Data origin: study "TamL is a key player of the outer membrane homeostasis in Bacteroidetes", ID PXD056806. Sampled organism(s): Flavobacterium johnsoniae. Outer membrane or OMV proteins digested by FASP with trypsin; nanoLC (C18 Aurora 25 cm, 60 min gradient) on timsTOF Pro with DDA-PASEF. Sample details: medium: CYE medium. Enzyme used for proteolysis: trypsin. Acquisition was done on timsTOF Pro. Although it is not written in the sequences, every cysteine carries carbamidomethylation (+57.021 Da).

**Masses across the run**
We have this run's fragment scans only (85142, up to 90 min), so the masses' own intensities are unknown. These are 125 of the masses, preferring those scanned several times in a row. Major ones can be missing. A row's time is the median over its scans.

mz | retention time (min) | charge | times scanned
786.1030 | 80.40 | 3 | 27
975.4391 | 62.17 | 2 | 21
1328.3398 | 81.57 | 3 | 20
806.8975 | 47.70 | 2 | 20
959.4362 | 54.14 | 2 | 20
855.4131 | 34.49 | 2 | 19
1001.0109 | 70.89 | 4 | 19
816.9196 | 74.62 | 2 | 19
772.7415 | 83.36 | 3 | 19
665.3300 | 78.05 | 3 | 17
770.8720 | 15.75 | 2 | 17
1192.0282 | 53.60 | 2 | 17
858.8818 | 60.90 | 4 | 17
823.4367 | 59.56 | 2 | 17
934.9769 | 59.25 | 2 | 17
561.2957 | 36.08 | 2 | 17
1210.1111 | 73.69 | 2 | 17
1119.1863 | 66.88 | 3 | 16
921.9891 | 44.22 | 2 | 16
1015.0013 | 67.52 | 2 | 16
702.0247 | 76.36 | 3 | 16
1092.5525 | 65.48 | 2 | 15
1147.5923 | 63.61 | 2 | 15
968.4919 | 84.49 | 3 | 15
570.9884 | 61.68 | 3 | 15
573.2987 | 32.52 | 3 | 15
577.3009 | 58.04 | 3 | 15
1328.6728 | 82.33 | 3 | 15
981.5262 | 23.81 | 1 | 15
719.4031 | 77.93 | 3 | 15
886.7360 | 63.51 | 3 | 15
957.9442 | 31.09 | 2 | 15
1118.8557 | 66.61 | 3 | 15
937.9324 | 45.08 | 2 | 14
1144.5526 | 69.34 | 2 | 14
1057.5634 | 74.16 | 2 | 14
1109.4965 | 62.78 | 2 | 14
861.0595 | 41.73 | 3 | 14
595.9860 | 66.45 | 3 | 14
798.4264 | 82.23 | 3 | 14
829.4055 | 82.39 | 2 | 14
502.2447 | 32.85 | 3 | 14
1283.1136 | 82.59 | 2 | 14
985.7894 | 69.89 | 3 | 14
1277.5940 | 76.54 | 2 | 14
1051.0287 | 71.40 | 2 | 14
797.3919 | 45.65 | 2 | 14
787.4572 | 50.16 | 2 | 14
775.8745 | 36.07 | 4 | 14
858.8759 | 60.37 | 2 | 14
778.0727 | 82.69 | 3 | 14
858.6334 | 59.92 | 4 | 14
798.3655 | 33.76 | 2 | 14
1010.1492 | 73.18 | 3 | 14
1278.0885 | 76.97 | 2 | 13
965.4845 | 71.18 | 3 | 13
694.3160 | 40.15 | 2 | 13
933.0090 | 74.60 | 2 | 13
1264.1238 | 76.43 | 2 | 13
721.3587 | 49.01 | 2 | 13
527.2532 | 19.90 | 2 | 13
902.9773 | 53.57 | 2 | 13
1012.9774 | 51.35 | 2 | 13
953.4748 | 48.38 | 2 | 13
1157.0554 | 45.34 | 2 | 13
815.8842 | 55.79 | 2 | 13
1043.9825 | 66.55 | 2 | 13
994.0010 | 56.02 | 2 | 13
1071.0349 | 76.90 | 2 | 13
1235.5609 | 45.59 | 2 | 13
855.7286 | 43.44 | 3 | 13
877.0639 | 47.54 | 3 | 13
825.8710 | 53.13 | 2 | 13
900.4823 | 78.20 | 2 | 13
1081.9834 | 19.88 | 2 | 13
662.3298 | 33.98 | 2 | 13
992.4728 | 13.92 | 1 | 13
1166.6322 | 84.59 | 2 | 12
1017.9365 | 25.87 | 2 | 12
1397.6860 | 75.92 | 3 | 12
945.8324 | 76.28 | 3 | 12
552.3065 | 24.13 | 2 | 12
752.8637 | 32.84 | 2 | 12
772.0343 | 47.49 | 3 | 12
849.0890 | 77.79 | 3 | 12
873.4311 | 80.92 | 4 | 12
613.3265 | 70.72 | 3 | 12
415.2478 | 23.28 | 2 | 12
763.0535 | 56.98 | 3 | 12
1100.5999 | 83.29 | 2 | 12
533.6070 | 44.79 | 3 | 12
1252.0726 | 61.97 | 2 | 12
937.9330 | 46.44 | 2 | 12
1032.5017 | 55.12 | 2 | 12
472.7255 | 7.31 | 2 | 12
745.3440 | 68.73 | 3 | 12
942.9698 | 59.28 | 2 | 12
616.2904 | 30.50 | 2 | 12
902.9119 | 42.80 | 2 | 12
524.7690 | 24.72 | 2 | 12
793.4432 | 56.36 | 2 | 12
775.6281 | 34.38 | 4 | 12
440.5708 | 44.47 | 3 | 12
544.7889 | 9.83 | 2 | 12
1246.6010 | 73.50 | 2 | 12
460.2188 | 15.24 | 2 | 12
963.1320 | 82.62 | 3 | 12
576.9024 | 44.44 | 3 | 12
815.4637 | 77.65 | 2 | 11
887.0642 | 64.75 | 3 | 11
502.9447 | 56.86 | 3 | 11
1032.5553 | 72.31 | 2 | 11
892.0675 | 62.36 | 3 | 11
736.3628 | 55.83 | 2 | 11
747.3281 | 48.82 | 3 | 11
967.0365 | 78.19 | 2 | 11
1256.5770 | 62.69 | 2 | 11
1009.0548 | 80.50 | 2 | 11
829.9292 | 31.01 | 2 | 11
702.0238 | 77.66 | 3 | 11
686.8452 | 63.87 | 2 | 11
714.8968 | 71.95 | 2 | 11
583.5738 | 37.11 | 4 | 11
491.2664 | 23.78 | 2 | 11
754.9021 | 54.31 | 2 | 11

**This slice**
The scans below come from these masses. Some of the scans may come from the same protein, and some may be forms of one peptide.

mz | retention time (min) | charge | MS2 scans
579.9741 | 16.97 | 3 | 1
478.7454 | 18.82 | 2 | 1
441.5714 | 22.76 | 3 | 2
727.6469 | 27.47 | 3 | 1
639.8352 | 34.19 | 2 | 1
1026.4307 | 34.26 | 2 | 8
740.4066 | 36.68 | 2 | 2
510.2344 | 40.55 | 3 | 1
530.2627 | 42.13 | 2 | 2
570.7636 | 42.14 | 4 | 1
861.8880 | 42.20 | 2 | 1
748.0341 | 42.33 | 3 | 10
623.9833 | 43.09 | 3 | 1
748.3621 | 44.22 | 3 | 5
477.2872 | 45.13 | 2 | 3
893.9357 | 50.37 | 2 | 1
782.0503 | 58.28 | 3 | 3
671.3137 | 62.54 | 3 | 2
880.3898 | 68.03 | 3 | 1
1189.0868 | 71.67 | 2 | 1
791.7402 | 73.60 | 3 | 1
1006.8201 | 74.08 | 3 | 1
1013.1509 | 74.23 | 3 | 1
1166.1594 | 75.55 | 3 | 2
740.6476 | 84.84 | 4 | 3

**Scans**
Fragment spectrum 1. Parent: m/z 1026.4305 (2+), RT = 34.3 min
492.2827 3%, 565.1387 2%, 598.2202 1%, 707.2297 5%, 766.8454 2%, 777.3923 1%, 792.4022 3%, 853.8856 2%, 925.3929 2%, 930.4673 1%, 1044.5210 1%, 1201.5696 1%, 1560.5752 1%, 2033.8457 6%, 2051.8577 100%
Assigned peaks: {"y4+": 492.2827, "y6+ +WN": 792.4022, "y11+": 1201.5696, "b7+": 707.2297, "b16+": 1560.5752, "p+": 2051.8577}
Call: ADCSSADGSSAGGHWNPTFK 60%
From: Superoxide dismutase [Cu-Zn] (SAMN05444388_102317, A0A1M6XA51), if the peptide is right

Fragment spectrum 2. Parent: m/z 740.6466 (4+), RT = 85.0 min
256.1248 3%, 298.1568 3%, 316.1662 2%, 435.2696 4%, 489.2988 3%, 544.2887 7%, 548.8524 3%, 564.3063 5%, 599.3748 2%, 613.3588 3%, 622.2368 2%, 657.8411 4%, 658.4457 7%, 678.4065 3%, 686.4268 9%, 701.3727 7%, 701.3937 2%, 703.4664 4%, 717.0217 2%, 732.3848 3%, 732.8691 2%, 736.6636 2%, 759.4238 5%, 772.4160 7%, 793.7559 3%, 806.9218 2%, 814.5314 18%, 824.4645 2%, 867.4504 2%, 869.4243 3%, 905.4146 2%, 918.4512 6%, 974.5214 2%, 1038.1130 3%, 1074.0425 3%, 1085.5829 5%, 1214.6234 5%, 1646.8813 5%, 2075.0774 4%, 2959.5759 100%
Assigned peaks: {"y3+ +FIR": 435.2696, "y4+ +E": 564.3063, "y5+ +H": 701.3727, "y6+ +A": 772.4160, "y9+ +AEL": 1085.5829, "y10+ +E": 1214.6234, "y15++": 918.4512, "b6+": 686.4268, "b7+ +K": 814.5314, "b13++": 759.4238, "b14+ +E": 1646.8813, "b18+": 2075.0774, "p+": 2959.5759}
Call: RLLGFVKPNVTEYEVEAELAHEFIR 99%
From: Xaa-Pro aminopeptidase (SAMN05444388_109128, A0A1M5S5B0)

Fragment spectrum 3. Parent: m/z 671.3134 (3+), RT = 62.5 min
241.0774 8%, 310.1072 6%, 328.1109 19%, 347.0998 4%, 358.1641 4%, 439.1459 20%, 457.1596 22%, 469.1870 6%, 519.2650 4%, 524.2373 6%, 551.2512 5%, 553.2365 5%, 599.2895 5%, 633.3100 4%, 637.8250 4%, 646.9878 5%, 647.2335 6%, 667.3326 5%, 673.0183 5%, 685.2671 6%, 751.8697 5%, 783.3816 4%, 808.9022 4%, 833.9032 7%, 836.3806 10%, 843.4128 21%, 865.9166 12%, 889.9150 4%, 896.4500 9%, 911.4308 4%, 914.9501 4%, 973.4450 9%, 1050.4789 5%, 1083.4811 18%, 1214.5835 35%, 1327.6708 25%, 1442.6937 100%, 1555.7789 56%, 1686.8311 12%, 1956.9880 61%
Assigned peaks: {"y7+": 836.3806, "y8+ +H": 973.4450, "y9++ +Q": 551.2512, "y10+ +I": 1214.5835, "y11+ +L": 1327.6708, "y12+ +D": 1442.6937, "y13+ +I": 1555.7789, "y14++ +E[Dehydrated]": 833.9032, "b4+": 457.1596, "b6+ +ID": 685.2671, "b8+ +LI": 911.4308, "y9-H2O+": 1083.4811, "y10-NH3++": 599.2895, "y15-NH3++": 889.9150, "b3-H2O+": 328.1109, "b4-H2O+": 439.1459, "internal ACD": 347.0998}
Call: ESEE[Dehydrated]IDLIQHACDITEK 45%; ES[Dehydrated]EEIDLIQHACDITEK 20%; E[Dehydrated]SEEIDLIQHACDITEK 10%; ESE[Dehydrated]EIDLIQHACDITEK 10%
From: Xaa-Pro aminopeptidase (SAMN05444388_109128, A0A1M5S5B0)

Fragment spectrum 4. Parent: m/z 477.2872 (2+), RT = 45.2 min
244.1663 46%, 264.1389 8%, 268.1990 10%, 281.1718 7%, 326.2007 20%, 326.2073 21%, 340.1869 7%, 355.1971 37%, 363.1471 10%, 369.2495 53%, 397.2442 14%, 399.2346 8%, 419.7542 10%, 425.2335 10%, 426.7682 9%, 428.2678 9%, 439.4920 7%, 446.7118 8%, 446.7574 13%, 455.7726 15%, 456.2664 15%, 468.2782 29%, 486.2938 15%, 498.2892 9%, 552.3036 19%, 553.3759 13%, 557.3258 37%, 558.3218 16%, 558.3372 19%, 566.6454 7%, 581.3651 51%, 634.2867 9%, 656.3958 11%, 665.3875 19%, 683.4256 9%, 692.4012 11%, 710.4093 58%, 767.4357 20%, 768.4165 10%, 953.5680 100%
Assigned peaks: {"y2+ +PK": 244.1663, "y4+ +LE": 486.2938, "y5+ +A": 557.3258, "y6+ +V": 656.3958, "y8++ +IT[Dehydrated]": 426.7682, "b4+": 397.2442, "b5+ +A": 468.2782, "b6+ +L": 581.3651, "b7+ +E": 710.4093, "y3-H2O+": 355.1971, "b7-H2O+": 692.4012, "a4+": 369.2495, "p+": 953.5680, "internal LEP": 340.1869}
Call: TIT[Dehydrated]VALEPK 35%; T[Dehydrated]ITVALEPK 25%; T[Dehydrated]LTVALEPK 25%
From: Superoxide dismutase [Cu-Zn] (SAMN05444388_102317, A0A1M6XA51)

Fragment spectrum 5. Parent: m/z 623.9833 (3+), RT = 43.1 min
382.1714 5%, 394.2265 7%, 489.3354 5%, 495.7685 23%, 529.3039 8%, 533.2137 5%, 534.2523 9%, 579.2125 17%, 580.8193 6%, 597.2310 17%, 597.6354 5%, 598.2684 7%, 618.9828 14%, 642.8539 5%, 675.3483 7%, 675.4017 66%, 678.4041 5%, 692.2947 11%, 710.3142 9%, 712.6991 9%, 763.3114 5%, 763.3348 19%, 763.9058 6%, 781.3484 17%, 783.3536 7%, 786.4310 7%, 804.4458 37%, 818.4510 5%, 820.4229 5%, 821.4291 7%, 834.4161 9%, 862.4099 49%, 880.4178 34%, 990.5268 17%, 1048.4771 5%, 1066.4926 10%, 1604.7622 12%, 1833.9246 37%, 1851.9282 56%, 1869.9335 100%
Assigned peaks: {"y4+": 489.3354, "y6+ +GE": 675.4017, "y7+ +E": 804.4458, "y8+ +W": 990.5268, "y8++": 495.7685, "y10++ +AV": 580.8193, "y14++": 820.4229, "b5+": 597.2310, "b6+ +I": 710.3142, "b7+ +A": 781.3484, "b8+ +V": 880.4178, "b9+ +W": 1066.4926, "b10++ +E": 598.2684, "b15++": 862.4099, "y7-H2O+": 786.4310, "b5-H2O+": 579.2125, "b6-H2O+": 692.2947, "b7-H2O+": 763.3348, "b7-H2O++": 382.1714, "b9-H2O+": 1048.4771, "b14-H2O+": 1604.7622, "p+": 1869.9335}
Call: ETNDHIAVWEGEKLTK 99%
From: Xaa-Pro aminopeptidase (SAMN05444388_109128, A0A1M5S5B0)

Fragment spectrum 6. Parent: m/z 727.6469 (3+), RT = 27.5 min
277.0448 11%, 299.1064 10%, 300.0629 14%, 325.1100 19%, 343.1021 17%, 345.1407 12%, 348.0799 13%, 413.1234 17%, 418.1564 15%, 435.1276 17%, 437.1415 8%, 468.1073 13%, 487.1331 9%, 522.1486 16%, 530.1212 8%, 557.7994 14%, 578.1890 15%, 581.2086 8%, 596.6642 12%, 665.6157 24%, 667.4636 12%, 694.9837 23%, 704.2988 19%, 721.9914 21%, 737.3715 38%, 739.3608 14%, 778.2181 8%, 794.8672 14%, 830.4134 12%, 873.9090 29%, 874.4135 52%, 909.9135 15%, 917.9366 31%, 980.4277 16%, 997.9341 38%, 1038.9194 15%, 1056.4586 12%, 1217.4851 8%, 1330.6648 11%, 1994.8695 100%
Assigned peaks: none
Call: no peptide assigned

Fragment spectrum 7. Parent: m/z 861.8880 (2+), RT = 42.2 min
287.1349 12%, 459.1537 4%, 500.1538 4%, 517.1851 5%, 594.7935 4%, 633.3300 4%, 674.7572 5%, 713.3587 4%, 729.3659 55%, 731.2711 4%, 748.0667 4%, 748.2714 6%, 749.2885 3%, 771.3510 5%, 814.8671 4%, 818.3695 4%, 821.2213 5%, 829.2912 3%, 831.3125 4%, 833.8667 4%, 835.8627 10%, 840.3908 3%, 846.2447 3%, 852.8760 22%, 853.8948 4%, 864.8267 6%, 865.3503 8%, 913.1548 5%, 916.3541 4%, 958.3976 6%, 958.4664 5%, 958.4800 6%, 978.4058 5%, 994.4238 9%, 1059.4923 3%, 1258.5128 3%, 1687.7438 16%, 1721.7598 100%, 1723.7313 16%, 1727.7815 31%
Assigned peaks: {"y8+": 729.3659, "y10+ +TQ": 958.4664, "b3+ +QGT": 287.1349, "b5+ +DD": 517.1851, "b9+": 994.4238, "y9-NH3+": 840.3908, "y12-H2O++": 594.7935, "b5-NH3+": 500.1538, "b7-NH3+": 748.2714, "p-H2O++": 852.8760}
Call: QGTDDFTTQPTGNAGGR 80%
From: Superoxide dismutase [Cu-Zn] (SAMN05444388_102317, A0A1M6XA51), if the peptide is right

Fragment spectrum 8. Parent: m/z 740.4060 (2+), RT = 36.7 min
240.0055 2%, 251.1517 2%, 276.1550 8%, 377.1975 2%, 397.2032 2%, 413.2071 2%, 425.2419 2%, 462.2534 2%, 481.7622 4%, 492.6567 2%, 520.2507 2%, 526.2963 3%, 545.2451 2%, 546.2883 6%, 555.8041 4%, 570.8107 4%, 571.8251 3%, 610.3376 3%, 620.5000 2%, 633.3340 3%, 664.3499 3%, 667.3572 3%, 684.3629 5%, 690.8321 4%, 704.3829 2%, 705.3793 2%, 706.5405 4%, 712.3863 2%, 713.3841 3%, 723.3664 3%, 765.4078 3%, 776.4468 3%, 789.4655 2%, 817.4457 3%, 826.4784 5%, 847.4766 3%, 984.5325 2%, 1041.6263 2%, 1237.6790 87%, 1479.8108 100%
Assigned peaks: {"y2+ +EK": 276.1550, "y3+ +H": 413.2071, "y4+ +I": 526.2963, "y6+ +IH": 776.4468, "y7+ +A": 847.4766, "y8+ +H": 984.5325, "y10++ +GV": 570.8107, "y11+ +P": 1237.6790, "b4+": 397.2032, "b6+ +VH": 633.3340, "b7+ +A": 704.3829, "b8+ +I": 817.4457, "b12++": 667.3572, "y11-H2O++": 610.3376, "a8+": 789.4655, "p+": 1479.8108, "internal IH": 251.1517}
Call: LEPGVHAIHIHEK 99%
From: Superoxide dismutase [Cu-Zn] (SAMN05444388_102317, A0A1M6XA51)

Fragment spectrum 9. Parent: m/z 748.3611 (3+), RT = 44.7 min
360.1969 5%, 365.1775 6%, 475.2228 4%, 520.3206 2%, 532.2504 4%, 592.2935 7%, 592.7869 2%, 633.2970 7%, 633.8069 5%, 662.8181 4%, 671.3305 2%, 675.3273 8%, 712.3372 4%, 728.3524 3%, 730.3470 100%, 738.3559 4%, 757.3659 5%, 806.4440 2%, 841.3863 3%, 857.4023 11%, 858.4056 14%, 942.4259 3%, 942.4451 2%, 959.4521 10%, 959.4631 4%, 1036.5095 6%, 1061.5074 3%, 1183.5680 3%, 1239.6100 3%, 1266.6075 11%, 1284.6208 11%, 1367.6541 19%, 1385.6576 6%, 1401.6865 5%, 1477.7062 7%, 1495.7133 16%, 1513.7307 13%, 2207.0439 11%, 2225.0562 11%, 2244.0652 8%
Assigned peaks: {"y4+": 360.1969, "y5+ +N[Deamidated]": 475.2228, "y6+ +G": 532.2504, "y7+ +T": 633.2970, "y8+ +P": 730.3470, "y9+ +Q": 858.4056, "y10+ +T": 959.4521, "b5+": 520.3206, "b8+ +QGT": 806.4440, "b10+ +DD": 1036.5095, "b11+ +F": 1183.5680, "b11++": 592.2935, "b12+ +T": 1284.6208, "b13+ +T": 1385.6576, "b14+ +Q": 1513.7307, "b14++": 757.3659, "b18++": 942.4451, "y8-H2O+": 712.3372, "y9-NH3+": 841.3863, "y10-NH3+": 942.4259, "b12-H2O+": 1266.6075, "b12-H2O++": 633.8069, "b13-H2O+": 1367.6541, "b14-H2O+": 1495.7133}
Call: GLIVHQGTDDFTTQPTGN[Deamidated]AGGR 99%
From: Superoxide dismutase [Cu-Zn] (SAMN05444388_102317, A0A1M6XA51)

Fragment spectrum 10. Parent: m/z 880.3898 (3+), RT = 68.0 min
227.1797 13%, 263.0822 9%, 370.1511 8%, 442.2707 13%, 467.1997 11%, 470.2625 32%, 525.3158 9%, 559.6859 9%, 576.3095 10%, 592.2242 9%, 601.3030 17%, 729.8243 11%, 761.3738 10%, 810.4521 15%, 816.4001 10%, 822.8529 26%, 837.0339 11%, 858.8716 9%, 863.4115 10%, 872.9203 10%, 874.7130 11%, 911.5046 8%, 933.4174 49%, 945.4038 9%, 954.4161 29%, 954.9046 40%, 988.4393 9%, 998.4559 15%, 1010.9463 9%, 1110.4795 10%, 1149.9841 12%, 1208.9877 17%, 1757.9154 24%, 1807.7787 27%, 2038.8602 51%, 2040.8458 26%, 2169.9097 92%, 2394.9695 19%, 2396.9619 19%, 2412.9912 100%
Assigned peaks: {"y7+": 933.4174, "y15++": 954.4161, "y16+ +M": 2038.8602, "y17+ +M": 2169.9097, "y18++ +E": 1149.9841, "y19+ +N": 2412.9912, "b2+ +IL": 227.1797, "b4+ +NE": 470.2625, "b5+ +M": 601.3030, "y15-H2O++": 945.4038, "y19-H2O+": 2394.9695, "a4+": 442.2707, "p-NH3+++": 874.7130, "internal MTYA": 467.1997}
Call: ILNEMMTYADTM[Oxidation]YINTNEHYR 90%
From: Xaa-Pro aminopeptidase (SAMN05444388_109128, A0A1M5S5B0)

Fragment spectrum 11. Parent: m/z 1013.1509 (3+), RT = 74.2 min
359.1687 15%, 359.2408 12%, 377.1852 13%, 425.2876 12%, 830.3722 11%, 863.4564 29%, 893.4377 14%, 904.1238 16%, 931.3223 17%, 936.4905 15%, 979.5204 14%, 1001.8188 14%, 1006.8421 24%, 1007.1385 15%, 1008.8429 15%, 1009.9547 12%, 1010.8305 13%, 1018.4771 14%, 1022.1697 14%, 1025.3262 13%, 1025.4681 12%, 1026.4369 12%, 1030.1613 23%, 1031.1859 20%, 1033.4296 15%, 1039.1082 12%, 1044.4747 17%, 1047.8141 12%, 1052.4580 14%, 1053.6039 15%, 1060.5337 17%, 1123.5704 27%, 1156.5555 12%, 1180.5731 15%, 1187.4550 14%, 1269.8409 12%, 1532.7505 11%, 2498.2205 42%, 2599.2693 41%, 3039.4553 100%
Assigned peaks: none
Call: no confident match

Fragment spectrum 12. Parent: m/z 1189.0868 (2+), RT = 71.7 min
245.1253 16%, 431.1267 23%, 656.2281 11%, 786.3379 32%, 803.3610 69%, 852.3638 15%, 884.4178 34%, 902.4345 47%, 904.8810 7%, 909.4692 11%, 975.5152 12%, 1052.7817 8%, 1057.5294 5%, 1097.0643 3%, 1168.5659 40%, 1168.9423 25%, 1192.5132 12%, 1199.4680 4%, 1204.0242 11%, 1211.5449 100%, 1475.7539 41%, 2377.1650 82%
Assigned peaks: none
Call: none found

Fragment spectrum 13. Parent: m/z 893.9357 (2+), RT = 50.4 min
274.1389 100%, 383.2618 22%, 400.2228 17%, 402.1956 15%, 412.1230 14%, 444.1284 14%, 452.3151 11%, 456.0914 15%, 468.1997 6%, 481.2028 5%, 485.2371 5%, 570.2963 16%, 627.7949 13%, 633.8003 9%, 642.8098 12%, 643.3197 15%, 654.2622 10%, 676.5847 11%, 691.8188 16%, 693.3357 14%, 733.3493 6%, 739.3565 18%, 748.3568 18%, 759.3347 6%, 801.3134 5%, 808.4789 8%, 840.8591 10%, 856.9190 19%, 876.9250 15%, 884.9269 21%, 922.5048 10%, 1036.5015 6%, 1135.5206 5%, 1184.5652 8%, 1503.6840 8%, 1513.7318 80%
Compared with scan 9, the neutral mass is about 456.20 Da lighter. Shared peaks include that scan's b10+ and b14+. Shifted by that mass: that scan's y8+ to 274.1389 (y3+ here), y9+ to 402.1956 (y4+ here).
Assigned peaks: {"y3+ +PTG": 274.1389, "y4+ +Q": 402.1956, "y14+": 1503.6840, "b4+": 383.2618, "b10+": 1036.5015, "b12++ +FT": 642.8098, "b13++ +T": 693.3357, "b14+ +Q": 1513.7318, "y5-H2O+": 485.2371, "y7-H2O+": 733.3493, "y16-NH3++": 856.9190, "b12-H2O++": 633.8003, "b14-H2O++": 748.3568, "p-H2O++": 884.9269}
Call: GLIVHQGTDDFTTQPTG 90%
From: Superoxide dismutase [Cu-Zn] (SAMN05444388_102317, A0A1M6XA51)

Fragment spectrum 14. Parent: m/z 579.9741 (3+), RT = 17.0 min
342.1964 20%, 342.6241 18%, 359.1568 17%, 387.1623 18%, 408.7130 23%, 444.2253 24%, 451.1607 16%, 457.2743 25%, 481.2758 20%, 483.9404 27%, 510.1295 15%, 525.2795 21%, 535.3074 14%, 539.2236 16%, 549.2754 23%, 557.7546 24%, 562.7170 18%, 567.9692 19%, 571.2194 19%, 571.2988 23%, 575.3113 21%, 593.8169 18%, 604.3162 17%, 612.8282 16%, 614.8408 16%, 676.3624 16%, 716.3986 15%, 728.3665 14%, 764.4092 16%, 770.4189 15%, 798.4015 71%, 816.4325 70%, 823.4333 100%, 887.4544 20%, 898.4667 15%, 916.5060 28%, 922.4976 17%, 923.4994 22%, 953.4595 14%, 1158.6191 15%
Assigned peaks: {"y5+": 575.3113, "y6+ +T": 676.3624, "y7+ +F": 823.4333, "y8+ +V": 922.4976, "y14+++": 483.9404, "b9+": 816.4325, "b9++": 408.7130, "y14-H2O++": 716.3986, "b8-NH3+": 728.3665, "b9-H2O+": 798.4015, "b10-NH3+": 898.4667}
Call: SNSKVAGTAVFTEKNGK 90%
From: Superoxide dismutase [Cu-Zn] (SAMN05444388_102317, A0A1M6XA51)

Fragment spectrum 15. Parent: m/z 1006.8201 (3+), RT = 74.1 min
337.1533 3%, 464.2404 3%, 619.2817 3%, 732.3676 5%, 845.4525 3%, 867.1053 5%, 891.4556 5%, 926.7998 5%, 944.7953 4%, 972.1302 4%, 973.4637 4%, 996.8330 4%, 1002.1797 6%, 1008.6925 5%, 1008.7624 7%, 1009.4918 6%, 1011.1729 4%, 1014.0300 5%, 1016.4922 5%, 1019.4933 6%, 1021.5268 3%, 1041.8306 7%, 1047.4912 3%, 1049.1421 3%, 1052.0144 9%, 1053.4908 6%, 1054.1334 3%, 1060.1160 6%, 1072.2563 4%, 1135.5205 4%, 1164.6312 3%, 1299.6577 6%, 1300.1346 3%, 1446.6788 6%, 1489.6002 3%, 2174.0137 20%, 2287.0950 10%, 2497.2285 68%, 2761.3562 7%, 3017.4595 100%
Assigned peaks: none
Call: no confident match

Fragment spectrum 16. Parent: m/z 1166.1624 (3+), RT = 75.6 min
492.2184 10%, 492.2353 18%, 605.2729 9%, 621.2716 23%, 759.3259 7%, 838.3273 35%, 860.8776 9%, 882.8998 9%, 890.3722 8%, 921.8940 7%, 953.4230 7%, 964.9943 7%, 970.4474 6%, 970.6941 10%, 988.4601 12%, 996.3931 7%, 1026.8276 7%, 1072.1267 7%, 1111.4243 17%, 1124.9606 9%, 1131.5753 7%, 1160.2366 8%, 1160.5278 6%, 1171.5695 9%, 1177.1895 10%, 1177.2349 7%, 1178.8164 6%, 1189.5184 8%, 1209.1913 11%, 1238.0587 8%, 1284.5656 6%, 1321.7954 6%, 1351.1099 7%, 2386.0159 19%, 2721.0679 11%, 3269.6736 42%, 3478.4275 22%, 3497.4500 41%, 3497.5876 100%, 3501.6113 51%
Assigned peaks: {"y4+": 492.2353, "y5+ +E": 621.2716, "y7+ +GC": 838.3273, "y9+ +CI": 1111.4243, "y16++": 996.3931, "y19++ +GSI": 1124.9606, "b8-NH3+": 759.3259}
Call: GDIGNFTADANGNGSITFTTDEWCIGCEDETK isolated at M+1 35%; GDIGNFTADAN[Deamidated]GNGSITFTTDEWCIGCEDETK 10%; GDIGNFTADANGN[Deamidated]GSITFTTDEWCIGCEDETK 10%
From: Superoxide dismutase [Cu-Zn] (SAMN05444388_102317, A0A1M6XA51), if the peptide is right

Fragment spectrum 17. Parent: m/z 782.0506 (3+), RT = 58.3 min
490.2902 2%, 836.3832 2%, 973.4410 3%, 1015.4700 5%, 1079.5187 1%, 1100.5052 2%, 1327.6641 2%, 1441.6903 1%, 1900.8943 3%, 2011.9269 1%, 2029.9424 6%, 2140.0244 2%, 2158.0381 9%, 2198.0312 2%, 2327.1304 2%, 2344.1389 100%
Assigned peaks: {"y4+": 490.2902, "y7+ +ACD": 836.3832, "y8+ +H": 973.4410, "y11+ +LIQ": 1327.6641, "y16+": 1900.8943, "y17+ +E": 2029.9424, "y17++": 1015.4700, "y18+ +K": 2158.0381, "y18++": 1079.5187, "b19+": 2198.0312, "y17-H2O+": 2011.9269, "y18-H2O+": 2140.0244, "p+": 2344.1389}
Call: SVKESEEIDLIQHACDITEK 90%
From: Xaa-Pro aminopeptidase (SAMN05444388_109128, A0A1M5S5B0)

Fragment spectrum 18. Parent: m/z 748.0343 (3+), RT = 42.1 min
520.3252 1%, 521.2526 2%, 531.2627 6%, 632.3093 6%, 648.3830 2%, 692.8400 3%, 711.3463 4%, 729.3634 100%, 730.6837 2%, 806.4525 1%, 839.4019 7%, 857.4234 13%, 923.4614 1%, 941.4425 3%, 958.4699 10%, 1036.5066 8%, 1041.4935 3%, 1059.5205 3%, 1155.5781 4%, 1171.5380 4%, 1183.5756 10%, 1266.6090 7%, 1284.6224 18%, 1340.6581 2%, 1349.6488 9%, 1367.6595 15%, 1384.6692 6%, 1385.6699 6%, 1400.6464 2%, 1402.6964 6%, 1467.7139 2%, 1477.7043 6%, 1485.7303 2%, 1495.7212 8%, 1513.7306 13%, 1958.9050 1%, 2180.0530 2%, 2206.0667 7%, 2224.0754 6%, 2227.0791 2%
Compared with scan 9, this peptide measures about 0.98 Da lighter. The peaks in common include that scan's b5+, b8+, b10+, b11+, b12+, b13+ and b14+. Moved by the same mass: scan 9's y6+ to 531.2627, y7+ to 632.3093, y8+ to 729.3634, y9+ to 857.4234, y10+ to 958.4699.
Assigned peaks: {"y6+": 531.2627, "y7+ +T": 632.3093, "y8+ +P": 729.3634, "y9+ +Q": 857.4234, "y10+ +T": 958.4699, "y11+ +T": 1059.5205, "y19+": 1958.9050, "b5+": 520.3252, "b6+ +Q": 648.3830, "b8+ +GT": 806.4525, "b10+ +DD": 1036.5066, "b11+ +F": 1183.5756, "b12+ +T": 1284.6224, "b13+ +T": 1385.6699, "b14+ +Q": 1513.7306, "y10-NH3+": 941.4425, "y11-H2O++": 521.2526, "b12-H2O+": 1266.6090, "b13-H2O+": 1367.6595, "b14-H2O+": 1495.7212, "a11+": 1155.5781, "a14+": 1485.7303}
Call: GLIVHQGTDDFTTQPTGNAGGR 99%
From: Superoxide dismutase [Cu-Zn] (SAMN05444388_102317, A0A1M6XA51)

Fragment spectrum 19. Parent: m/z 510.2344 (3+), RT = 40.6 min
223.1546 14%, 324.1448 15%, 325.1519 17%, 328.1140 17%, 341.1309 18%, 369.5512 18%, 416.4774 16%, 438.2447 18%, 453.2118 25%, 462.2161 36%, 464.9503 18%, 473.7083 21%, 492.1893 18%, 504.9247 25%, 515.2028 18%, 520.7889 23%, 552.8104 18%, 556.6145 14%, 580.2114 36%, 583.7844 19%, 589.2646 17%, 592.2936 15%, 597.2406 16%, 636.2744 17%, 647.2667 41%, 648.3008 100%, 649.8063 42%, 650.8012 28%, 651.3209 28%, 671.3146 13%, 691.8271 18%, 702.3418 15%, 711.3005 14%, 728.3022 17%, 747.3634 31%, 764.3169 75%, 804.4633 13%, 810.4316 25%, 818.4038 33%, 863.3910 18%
Assigned peaks: {"y4+": 462.2161, "y5+ +W": 648.3008, "y6+ +V": 747.3634, "y7+ +A": 818.4038, "y10++ +DHI": 592.2936, "y11++ +N[Deamidated]": 649.8063, "b6+": 711.3005, "y10-NH3++": 583.7844, "y12-NH3++": 691.8271, "b3-H2O+": 328.1140, "b5-H2O+": 580.2114, "b7-H2O+": 764.3169, "b8-H2O+": 863.3910}
Call: ETN[Deamidated]DHIAVWEGEK 98%
From: Xaa-Pro aminopeptidase (SAMN05444388_109128, A0A1M5S5B0)

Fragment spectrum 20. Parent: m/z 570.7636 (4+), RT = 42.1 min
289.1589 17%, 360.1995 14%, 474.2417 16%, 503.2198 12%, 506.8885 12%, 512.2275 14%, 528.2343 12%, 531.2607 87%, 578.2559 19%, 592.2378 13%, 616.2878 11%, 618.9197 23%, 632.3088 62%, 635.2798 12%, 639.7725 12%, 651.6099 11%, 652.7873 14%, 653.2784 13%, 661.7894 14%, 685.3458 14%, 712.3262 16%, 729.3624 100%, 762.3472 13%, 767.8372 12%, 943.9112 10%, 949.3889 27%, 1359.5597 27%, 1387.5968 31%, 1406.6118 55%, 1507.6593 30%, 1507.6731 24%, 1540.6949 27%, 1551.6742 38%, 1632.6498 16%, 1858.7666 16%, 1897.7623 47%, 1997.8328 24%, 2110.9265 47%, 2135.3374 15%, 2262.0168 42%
Assigned peaks: {"y3+ +GGR": 289.1589, "y4+ +A": 360.1995, "y5+ +N": 474.2417, "y6+ +G": 531.2607, "y7+ +T": 632.3088, "y8+ +P": 729.3624, "y13+": 1359.5597, "y16+ +GTD": 1632.6498, "y18+ +HQ": 1897.7623, "y18++": 949.3889, "y20++++ +IV": 528.2343, "b12++": 661.7894, "b14+ +TQ": 1551.6742, "y8-NH3+": 712.3262, "b12-H2O++": 652.7873, "b12-NH3++": 653.2784}
Call: GLIVHQGTDDFTTQPTGNAGGR plus a calcium ion in place of two protons (+37.947 Da), site not determined 40%
From: Superoxide dismutase [Cu-Zn] (SAMN05444388_102317, A0A1M6XA51), if the peptide is right

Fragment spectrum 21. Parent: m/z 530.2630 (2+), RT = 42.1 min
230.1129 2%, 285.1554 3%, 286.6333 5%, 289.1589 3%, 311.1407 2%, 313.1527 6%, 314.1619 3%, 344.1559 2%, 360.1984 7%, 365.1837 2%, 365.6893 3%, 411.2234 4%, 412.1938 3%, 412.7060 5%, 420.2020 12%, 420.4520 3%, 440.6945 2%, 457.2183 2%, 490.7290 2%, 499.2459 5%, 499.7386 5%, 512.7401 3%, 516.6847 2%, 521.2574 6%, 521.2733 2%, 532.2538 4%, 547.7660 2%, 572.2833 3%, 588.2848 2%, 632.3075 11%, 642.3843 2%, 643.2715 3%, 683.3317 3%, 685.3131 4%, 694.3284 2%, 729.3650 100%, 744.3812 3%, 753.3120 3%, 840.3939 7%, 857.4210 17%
Relative to scan 18, the neutral mass is about 1182.57 Da lighter. Recurring here: that scan's y7+, y8+ and y9+.
Assigned peaks: {"y3+ +GGR": 289.1589, "y4+ +A": 360.1984, "y7+ +TGN": 632.3075, "y8+ +P": 729.3650, "y8++": 365.1837, "y9+ +Q": 857.4210, "y5-NH3+": 457.2183, "y9-NH3+": 840.3939, "y9-H2O++": 420.2020, "b3-H2O+": 313.1527, "p-H2O++": 521.2574, "internal TQ": 230.1129, "internal TGNA": 344.1559}
Call: TTQPTGNAGGR 99%
From: Superoxide dismutase [Cu-Zn] (SAMN05444388_102317, A0A1M6XA51)

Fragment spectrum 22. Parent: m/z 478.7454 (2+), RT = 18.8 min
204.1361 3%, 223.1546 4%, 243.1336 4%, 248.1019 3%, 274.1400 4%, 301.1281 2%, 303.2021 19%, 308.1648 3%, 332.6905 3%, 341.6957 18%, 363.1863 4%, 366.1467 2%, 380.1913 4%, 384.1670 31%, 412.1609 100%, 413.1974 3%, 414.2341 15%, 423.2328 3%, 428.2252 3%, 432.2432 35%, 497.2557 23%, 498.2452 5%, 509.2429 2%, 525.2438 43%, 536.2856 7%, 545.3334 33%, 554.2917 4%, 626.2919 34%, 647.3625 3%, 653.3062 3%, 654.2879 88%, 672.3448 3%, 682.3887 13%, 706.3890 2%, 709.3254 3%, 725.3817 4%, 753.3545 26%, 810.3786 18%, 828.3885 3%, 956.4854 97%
Assigned peaks: {"y2+ +GK": 204.1361, "y3+ +V": 303.2021, "y4+ +E": 432.2432, "y5+ +I": 545.3334, "y6+ +H": 682.3887, "y6++": 341.6957, "y7++ +Y": 423.2328, "b3+ +[Gln->pyro-Glu]-QYH": 412.1609, "b4+ +I": 525.2438, "b5+ +E": 654.2879, "b6+ +V": 753.3545, "b7+ +G": 810.3786, "y4-H2O+": 414.2341, "y6-H2O++": 332.6905, "a3+": 384.1670, "a5+": 626.2919, "p+": 956.4854, "internal IE": 243.1336, "internal YH": 301.1281, "internal HIE": 380.1913}
Call: [Gln->pyro-Glu]-QYHIEVGK 99%
From: Xaa-Pro aminopeptidase (SAMN05444388_109128, A0A1M5S5B0)

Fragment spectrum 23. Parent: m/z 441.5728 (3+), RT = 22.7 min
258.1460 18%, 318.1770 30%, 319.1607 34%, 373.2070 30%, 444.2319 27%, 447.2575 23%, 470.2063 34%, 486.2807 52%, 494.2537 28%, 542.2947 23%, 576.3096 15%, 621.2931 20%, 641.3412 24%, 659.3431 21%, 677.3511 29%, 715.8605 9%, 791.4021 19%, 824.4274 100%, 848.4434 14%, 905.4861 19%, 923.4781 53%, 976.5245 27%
Assigned peaks: {"y3+ +N[Deamidated]GK": 319.1607, "y4+ +K": 447.2575, "y5+ +E": 576.3096, "y6+ +T": 677.3511, "y7+ +F": 824.4274, "y8+ +V": 923.4781, "y6-H2O+": 659.3431, "y8-H2O+": 905.4861, "y9-H2O+": 976.5245, "b10-NH3++": 494.2537, "internal EK": 258.1460}
Call: VAGTAVFTEKN[Deamidated]GK 90%
From: Superoxide dismutase [Cu-Zn] (SAMN05444388_102317, A0A1M6XA51)

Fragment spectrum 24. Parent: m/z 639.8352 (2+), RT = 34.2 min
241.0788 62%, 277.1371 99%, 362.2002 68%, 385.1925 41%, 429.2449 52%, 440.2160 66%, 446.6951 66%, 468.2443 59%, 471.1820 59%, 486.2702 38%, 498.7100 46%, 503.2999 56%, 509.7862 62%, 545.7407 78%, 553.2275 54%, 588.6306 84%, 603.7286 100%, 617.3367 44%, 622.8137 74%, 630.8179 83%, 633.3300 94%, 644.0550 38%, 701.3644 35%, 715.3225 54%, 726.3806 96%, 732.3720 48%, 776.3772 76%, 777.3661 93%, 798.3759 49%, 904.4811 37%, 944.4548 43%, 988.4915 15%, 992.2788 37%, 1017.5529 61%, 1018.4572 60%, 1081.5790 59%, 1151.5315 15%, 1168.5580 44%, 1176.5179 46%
Assigned peaks: {"y7+": 776.3772, "y8+ +K": 904.4811, "y9+ +L": 1017.5529, "b4+": 503.2999, "b5+ +N": 617.3367, "b6+ +D": 732.3720, "b4-NH3+": 486.2702, "b8-H2O+": 944.4548}
Call: FNLKNDTELGK 99%
From: Adenylate kinase (adk, A5FMV7)

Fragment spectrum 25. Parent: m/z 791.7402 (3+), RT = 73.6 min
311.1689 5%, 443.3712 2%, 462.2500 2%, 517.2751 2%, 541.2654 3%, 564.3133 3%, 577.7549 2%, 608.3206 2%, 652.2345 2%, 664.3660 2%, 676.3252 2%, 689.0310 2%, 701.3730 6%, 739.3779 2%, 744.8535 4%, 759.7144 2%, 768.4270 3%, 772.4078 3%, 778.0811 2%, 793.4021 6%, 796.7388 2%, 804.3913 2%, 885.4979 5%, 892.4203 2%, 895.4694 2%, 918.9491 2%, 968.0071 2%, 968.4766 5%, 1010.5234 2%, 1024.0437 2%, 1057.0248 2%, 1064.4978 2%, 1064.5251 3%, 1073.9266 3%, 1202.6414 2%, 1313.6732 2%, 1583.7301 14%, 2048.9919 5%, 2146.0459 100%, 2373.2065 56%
Against scan 2, the neutral mass is about 586.36 Da lighter. Recurring here: scan 2's y4+, y5+ and y6+.
Assigned peaks: {"y4+": 564.3133, "y5+ +H": 701.3730, "y6+ +A": 772.4078, "y7+ +L": 885.4979, "y11+": 1313.6732, "y17+": 2048.9919, "y18+ +P": 2146.0459, "b7+": 768.4270, "b13++": 744.8535, "y18-H2O++": 1064.5251, "p+": 2373.2065, "internal PNV": 311.1689, "internal PNVTE": 541.2654}
Call: VKPNVTEYEVEAELAHEFIR 90%
From: Xaa-Pro aminopeptidase (SAMN05444388_109128, A0A1M5S5B0)

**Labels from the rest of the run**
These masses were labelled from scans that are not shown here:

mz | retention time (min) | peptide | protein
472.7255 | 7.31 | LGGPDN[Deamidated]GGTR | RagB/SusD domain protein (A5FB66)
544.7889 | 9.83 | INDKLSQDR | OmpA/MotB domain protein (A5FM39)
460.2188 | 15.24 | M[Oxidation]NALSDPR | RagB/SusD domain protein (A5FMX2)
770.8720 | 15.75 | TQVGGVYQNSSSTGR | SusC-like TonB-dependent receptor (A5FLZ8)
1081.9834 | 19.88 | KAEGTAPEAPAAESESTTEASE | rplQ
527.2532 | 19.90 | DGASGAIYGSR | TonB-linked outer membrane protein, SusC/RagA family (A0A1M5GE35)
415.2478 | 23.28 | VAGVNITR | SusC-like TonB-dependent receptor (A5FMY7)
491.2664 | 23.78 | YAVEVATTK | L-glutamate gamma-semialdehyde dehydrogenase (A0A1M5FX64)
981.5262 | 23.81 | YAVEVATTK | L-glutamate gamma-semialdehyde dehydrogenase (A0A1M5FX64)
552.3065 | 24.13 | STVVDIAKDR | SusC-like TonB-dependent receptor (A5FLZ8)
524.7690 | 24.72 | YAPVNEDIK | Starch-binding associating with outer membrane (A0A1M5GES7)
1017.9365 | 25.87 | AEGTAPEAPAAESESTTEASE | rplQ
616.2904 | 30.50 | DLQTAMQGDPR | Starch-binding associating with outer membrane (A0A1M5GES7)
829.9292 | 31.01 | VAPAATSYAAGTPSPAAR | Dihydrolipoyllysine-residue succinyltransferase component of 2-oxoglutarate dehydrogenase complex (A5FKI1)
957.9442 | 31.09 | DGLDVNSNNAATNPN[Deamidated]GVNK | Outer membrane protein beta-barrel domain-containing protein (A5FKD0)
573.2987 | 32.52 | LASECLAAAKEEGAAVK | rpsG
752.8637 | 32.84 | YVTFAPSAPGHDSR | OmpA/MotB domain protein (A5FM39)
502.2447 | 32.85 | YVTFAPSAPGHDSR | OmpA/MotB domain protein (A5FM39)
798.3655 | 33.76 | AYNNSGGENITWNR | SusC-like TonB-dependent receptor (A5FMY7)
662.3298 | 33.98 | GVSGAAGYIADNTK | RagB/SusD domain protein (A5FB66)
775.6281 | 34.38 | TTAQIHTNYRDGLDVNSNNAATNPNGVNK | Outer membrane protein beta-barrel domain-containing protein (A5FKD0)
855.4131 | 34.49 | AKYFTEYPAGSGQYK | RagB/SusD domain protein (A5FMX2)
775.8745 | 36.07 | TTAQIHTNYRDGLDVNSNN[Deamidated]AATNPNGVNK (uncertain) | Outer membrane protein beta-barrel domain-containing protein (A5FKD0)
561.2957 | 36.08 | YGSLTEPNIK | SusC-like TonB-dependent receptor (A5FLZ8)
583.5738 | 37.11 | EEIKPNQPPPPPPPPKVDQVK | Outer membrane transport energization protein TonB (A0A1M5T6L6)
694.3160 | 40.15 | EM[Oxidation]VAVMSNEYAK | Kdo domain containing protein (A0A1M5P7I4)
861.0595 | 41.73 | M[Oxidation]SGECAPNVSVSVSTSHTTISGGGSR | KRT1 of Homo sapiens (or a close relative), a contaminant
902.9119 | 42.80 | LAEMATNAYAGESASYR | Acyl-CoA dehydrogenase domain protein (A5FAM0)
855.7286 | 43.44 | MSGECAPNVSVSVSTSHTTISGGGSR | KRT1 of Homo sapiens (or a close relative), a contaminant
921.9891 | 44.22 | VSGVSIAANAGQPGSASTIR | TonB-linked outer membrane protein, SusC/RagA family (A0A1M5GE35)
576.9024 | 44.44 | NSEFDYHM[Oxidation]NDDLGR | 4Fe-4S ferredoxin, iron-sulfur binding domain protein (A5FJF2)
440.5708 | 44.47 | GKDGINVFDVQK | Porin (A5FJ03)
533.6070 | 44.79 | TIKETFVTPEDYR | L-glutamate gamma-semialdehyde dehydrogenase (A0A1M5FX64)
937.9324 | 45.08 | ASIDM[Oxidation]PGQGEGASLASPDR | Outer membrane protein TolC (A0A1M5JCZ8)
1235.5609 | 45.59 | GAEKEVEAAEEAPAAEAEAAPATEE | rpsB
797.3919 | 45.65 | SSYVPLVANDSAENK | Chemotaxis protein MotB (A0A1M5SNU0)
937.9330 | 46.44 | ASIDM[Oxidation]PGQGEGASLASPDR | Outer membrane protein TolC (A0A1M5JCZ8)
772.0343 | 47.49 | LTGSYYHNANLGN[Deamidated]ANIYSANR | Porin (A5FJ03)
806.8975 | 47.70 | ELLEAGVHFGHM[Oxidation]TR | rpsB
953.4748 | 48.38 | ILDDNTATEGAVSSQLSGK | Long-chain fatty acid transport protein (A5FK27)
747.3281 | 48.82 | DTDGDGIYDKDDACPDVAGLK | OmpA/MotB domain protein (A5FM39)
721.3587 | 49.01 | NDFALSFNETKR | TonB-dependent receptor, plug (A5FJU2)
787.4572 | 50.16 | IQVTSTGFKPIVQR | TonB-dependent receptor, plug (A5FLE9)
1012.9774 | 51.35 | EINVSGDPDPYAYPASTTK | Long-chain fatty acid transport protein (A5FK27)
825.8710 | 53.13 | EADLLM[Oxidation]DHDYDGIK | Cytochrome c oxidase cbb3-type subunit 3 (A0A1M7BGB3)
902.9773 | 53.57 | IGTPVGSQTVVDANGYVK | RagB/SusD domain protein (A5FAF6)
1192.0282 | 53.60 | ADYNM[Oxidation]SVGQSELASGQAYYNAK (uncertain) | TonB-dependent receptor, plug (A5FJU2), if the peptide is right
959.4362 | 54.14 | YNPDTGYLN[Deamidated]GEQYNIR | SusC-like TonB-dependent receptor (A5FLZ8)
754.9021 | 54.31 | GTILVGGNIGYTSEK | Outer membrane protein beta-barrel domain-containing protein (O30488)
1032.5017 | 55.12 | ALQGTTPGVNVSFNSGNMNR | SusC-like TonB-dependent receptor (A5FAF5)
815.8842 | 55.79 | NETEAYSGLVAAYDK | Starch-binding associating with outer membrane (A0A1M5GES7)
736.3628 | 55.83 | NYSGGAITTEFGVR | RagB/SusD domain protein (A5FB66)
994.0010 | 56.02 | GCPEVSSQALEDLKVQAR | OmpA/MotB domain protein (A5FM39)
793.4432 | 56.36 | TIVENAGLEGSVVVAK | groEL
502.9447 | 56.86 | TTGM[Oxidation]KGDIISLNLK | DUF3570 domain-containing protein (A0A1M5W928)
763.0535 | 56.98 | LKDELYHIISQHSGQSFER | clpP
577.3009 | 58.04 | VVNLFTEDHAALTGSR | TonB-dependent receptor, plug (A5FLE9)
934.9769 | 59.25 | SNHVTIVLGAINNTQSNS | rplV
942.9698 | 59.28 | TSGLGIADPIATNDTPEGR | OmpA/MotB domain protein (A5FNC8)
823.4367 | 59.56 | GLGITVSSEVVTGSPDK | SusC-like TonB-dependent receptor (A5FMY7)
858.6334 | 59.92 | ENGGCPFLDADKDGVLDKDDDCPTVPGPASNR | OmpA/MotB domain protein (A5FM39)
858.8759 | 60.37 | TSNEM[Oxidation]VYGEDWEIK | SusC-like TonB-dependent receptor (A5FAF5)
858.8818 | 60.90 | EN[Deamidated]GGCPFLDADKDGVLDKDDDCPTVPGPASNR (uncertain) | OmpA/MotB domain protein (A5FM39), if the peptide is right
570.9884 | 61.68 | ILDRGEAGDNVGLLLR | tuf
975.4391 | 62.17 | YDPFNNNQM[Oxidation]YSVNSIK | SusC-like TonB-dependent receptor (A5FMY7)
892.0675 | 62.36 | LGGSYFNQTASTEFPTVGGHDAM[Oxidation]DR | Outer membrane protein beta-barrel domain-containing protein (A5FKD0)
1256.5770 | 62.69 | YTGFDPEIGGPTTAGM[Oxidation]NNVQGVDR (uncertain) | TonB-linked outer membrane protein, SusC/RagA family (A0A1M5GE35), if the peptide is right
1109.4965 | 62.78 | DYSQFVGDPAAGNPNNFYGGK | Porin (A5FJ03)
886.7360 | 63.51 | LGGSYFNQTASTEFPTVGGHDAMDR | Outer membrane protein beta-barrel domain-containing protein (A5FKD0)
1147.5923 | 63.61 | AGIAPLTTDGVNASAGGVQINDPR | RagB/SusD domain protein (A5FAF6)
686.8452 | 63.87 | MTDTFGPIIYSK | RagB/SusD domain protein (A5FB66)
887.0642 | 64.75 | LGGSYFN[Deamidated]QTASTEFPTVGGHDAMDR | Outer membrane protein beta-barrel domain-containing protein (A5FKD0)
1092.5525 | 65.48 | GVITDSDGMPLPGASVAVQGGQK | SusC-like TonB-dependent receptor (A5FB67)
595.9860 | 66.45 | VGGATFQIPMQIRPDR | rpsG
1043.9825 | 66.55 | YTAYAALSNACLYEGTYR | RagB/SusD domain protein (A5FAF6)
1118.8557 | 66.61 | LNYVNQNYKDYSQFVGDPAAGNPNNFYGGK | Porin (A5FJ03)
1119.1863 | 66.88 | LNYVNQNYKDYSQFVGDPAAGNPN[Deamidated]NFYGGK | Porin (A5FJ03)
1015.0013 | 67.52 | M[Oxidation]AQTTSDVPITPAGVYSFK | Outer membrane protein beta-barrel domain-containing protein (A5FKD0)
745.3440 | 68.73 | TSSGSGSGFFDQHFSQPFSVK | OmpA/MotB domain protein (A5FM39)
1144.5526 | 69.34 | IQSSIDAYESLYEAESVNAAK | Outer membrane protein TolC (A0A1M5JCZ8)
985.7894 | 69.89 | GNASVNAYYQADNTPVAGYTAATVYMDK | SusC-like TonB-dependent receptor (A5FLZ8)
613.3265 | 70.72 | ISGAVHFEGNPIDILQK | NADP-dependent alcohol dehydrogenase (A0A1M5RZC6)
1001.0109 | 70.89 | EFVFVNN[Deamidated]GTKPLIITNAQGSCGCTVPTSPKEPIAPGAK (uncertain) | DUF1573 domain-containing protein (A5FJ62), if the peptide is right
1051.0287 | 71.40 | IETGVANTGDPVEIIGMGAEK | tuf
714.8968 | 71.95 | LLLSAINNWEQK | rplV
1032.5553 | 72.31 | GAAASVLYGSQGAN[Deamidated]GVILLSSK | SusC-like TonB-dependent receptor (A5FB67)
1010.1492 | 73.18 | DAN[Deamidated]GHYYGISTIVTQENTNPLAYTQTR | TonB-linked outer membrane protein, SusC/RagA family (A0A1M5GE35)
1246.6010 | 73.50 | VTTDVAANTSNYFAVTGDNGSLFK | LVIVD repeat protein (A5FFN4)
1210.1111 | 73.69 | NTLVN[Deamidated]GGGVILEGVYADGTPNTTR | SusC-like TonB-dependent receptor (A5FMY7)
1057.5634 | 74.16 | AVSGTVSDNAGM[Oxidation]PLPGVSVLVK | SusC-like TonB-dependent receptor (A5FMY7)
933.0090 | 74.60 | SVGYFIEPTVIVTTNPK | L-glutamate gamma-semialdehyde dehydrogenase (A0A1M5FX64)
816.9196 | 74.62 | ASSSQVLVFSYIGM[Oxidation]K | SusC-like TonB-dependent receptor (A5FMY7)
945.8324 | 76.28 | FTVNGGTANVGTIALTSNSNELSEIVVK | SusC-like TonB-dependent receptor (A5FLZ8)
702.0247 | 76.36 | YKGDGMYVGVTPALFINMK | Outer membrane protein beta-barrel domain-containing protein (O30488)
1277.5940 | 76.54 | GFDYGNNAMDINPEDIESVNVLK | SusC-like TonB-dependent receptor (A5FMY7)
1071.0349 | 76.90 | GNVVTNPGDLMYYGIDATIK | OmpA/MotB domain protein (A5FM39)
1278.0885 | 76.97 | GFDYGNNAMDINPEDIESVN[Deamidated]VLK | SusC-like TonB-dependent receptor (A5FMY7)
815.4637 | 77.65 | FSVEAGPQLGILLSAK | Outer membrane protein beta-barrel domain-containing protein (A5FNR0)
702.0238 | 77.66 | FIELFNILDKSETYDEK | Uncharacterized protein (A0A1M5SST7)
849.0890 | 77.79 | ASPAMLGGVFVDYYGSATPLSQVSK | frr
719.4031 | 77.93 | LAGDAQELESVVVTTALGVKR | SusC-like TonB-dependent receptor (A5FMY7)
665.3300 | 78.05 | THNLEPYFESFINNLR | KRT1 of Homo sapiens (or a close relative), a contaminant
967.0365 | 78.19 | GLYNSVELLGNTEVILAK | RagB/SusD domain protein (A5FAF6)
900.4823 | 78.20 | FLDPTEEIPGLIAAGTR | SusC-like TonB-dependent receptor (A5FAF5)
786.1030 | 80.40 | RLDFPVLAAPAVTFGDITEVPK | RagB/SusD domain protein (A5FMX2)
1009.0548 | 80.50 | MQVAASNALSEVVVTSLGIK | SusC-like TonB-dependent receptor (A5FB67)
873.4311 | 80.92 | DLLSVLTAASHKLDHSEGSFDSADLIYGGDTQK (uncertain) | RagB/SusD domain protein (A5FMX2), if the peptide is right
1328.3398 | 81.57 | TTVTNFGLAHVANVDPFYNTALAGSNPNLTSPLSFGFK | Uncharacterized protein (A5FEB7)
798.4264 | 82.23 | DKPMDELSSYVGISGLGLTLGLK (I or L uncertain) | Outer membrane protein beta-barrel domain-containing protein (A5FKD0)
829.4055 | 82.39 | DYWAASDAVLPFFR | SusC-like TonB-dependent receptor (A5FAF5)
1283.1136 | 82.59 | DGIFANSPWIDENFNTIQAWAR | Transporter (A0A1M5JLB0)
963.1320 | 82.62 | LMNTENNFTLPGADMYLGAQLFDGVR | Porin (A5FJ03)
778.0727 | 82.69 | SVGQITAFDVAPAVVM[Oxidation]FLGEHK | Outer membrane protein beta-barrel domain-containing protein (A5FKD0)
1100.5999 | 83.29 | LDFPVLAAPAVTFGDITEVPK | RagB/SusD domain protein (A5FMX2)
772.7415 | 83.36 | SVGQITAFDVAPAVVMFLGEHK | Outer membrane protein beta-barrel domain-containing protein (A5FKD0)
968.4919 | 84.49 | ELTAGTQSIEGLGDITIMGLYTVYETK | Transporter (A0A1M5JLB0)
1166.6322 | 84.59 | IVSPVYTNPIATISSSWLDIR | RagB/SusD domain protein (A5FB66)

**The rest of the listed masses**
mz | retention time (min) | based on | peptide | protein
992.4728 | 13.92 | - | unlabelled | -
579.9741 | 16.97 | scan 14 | SNSKVAGTAVFTEKNGK | Superoxide dismutase [Cu-Zn] (A0A1M6XA51)
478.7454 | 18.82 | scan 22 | [Gln->pyro-Glu]-QYHIEVGK | Xaa-Pro aminopeptidase (A0A1M5S5B0)
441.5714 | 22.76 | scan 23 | VAGTAVFTEKN[Deamidated]GK | Superoxide dismutase [Cu-Zn] (A0A1M6XA51)
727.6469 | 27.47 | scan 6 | unlabelled | -
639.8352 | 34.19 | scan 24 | FNLKNDTELGK | adk
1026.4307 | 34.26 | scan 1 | ADCSSADGSSAGGHWNPTFK (uncertain) | Superoxide dismutase [Cu-Zn] (A0A1M6XA51), if the peptide is right
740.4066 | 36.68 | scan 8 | LEPGVHAIHIHEK | Superoxide dismutase [Cu-Zn] (A0A1M6XA51)
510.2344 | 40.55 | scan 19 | ETN[Deamidated]DHIAVWEGEK | Xaa-Pro aminopeptidase (A0A1M5S5B0)
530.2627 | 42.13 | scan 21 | TTQPTGNAGGR | Superoxide dismutase [Cu-Zn] (A0A1M6XA51)
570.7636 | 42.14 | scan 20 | GLIVHQGTDDFTTQPTGNAGGR plus a calcium ion in place of two protons (+37.947 Da), site not determined (only a guess) | Superoxide dismutase [Cu-Zn] (A0A1M6XA51), if the peptide is right
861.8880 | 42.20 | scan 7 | QGTDDFTTQPTGNAGGR (uncertain) | Superoxide dismutase [Cu-Zn] (A0A1M6XA51), if the peptide is right
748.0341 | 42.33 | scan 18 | GLIVHQGTDDFTTQPTGNAGGR | Superoxide dismutase [Cu-Zn] (A0A1M6XA51)
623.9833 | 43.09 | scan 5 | ETNDHIAVWEGEKLTK | Xaa-Pro aminopeptidase (A0A1M5S5B0)
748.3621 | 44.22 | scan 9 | GLIVHQGTDDFTTQPTGN[Deamidated]AGGR | Superoxide dismutase [Cu-Zn] (A0A1M6XA51)
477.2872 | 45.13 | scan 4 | TIT[Dehydrated]VALEPK (site uncertain) | Superoxide dismutase [Cu-Zn] (A0A1M6XA51)
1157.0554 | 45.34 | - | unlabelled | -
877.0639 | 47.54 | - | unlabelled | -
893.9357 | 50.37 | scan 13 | GLIVHQGTDDFTTQPTG | Superoxide dismutase [Cu-Zn] (A0A1M6XA51)
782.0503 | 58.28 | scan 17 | SVKESEEIDLIQHACDITEK | Xaa-Pro aminopeptidase (A0A1M5S5B0)
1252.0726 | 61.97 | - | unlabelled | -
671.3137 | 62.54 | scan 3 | ESEE[Dehydrated]IDLIQHACDITEK (site uncertain) | Xaa-Pro aminopeptidase (A0A1M5S5B0)
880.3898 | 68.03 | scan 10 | ILNEMMTYADTM[Oxidation]YINTNEHYR | Xaa-Pro aminopeptidase (A0A1M5S5B0)
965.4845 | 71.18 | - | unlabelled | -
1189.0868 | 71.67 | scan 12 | unlabelled | -
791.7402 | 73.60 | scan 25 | VKPNVTEYEVEAELAHEFIR | Xaa-Pro aminopeptidase (A0A1M5S5B0)
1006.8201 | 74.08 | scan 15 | unlabelled | -
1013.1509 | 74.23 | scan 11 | unlabelled | -
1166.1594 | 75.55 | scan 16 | GDIGNFTADANGNGSITFTTDEWCIGCEDETK isolated at M+1 (only a guess) | Superoxide dismutase [Cu-Zn] (A0A1M6XA51), if the peptide is right
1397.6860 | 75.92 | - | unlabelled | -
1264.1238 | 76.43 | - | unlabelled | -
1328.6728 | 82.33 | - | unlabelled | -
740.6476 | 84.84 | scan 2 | RLLGFVKPNVTEYEVEAELAHEFIR | Xaa-Pro aminopeptidase (A0A1M5S5B0)

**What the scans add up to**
- Scans 2, 3, 5, 10, 17, 19, 22 and 25: 8 peptides of Xaa-Pro aminopeptidase (SAMN05444388_109128, A0A1M5S5B0). These scans cover residues 84-99, 120-140, 177-196, 200-224 and 315-322 of its 430 residues.
- Scans 4, 8, 9, 13, 14, 18, 21 and 23: 7 peptides of Superoxide dismutase [Cu-Zn] (SAMN05444388_102317, A0A1M6XA51). These scans cover residues 29-54, 64-76 and 146-167 of its 175 residues. Scans 1, 7, 16 and 20 may belong here too.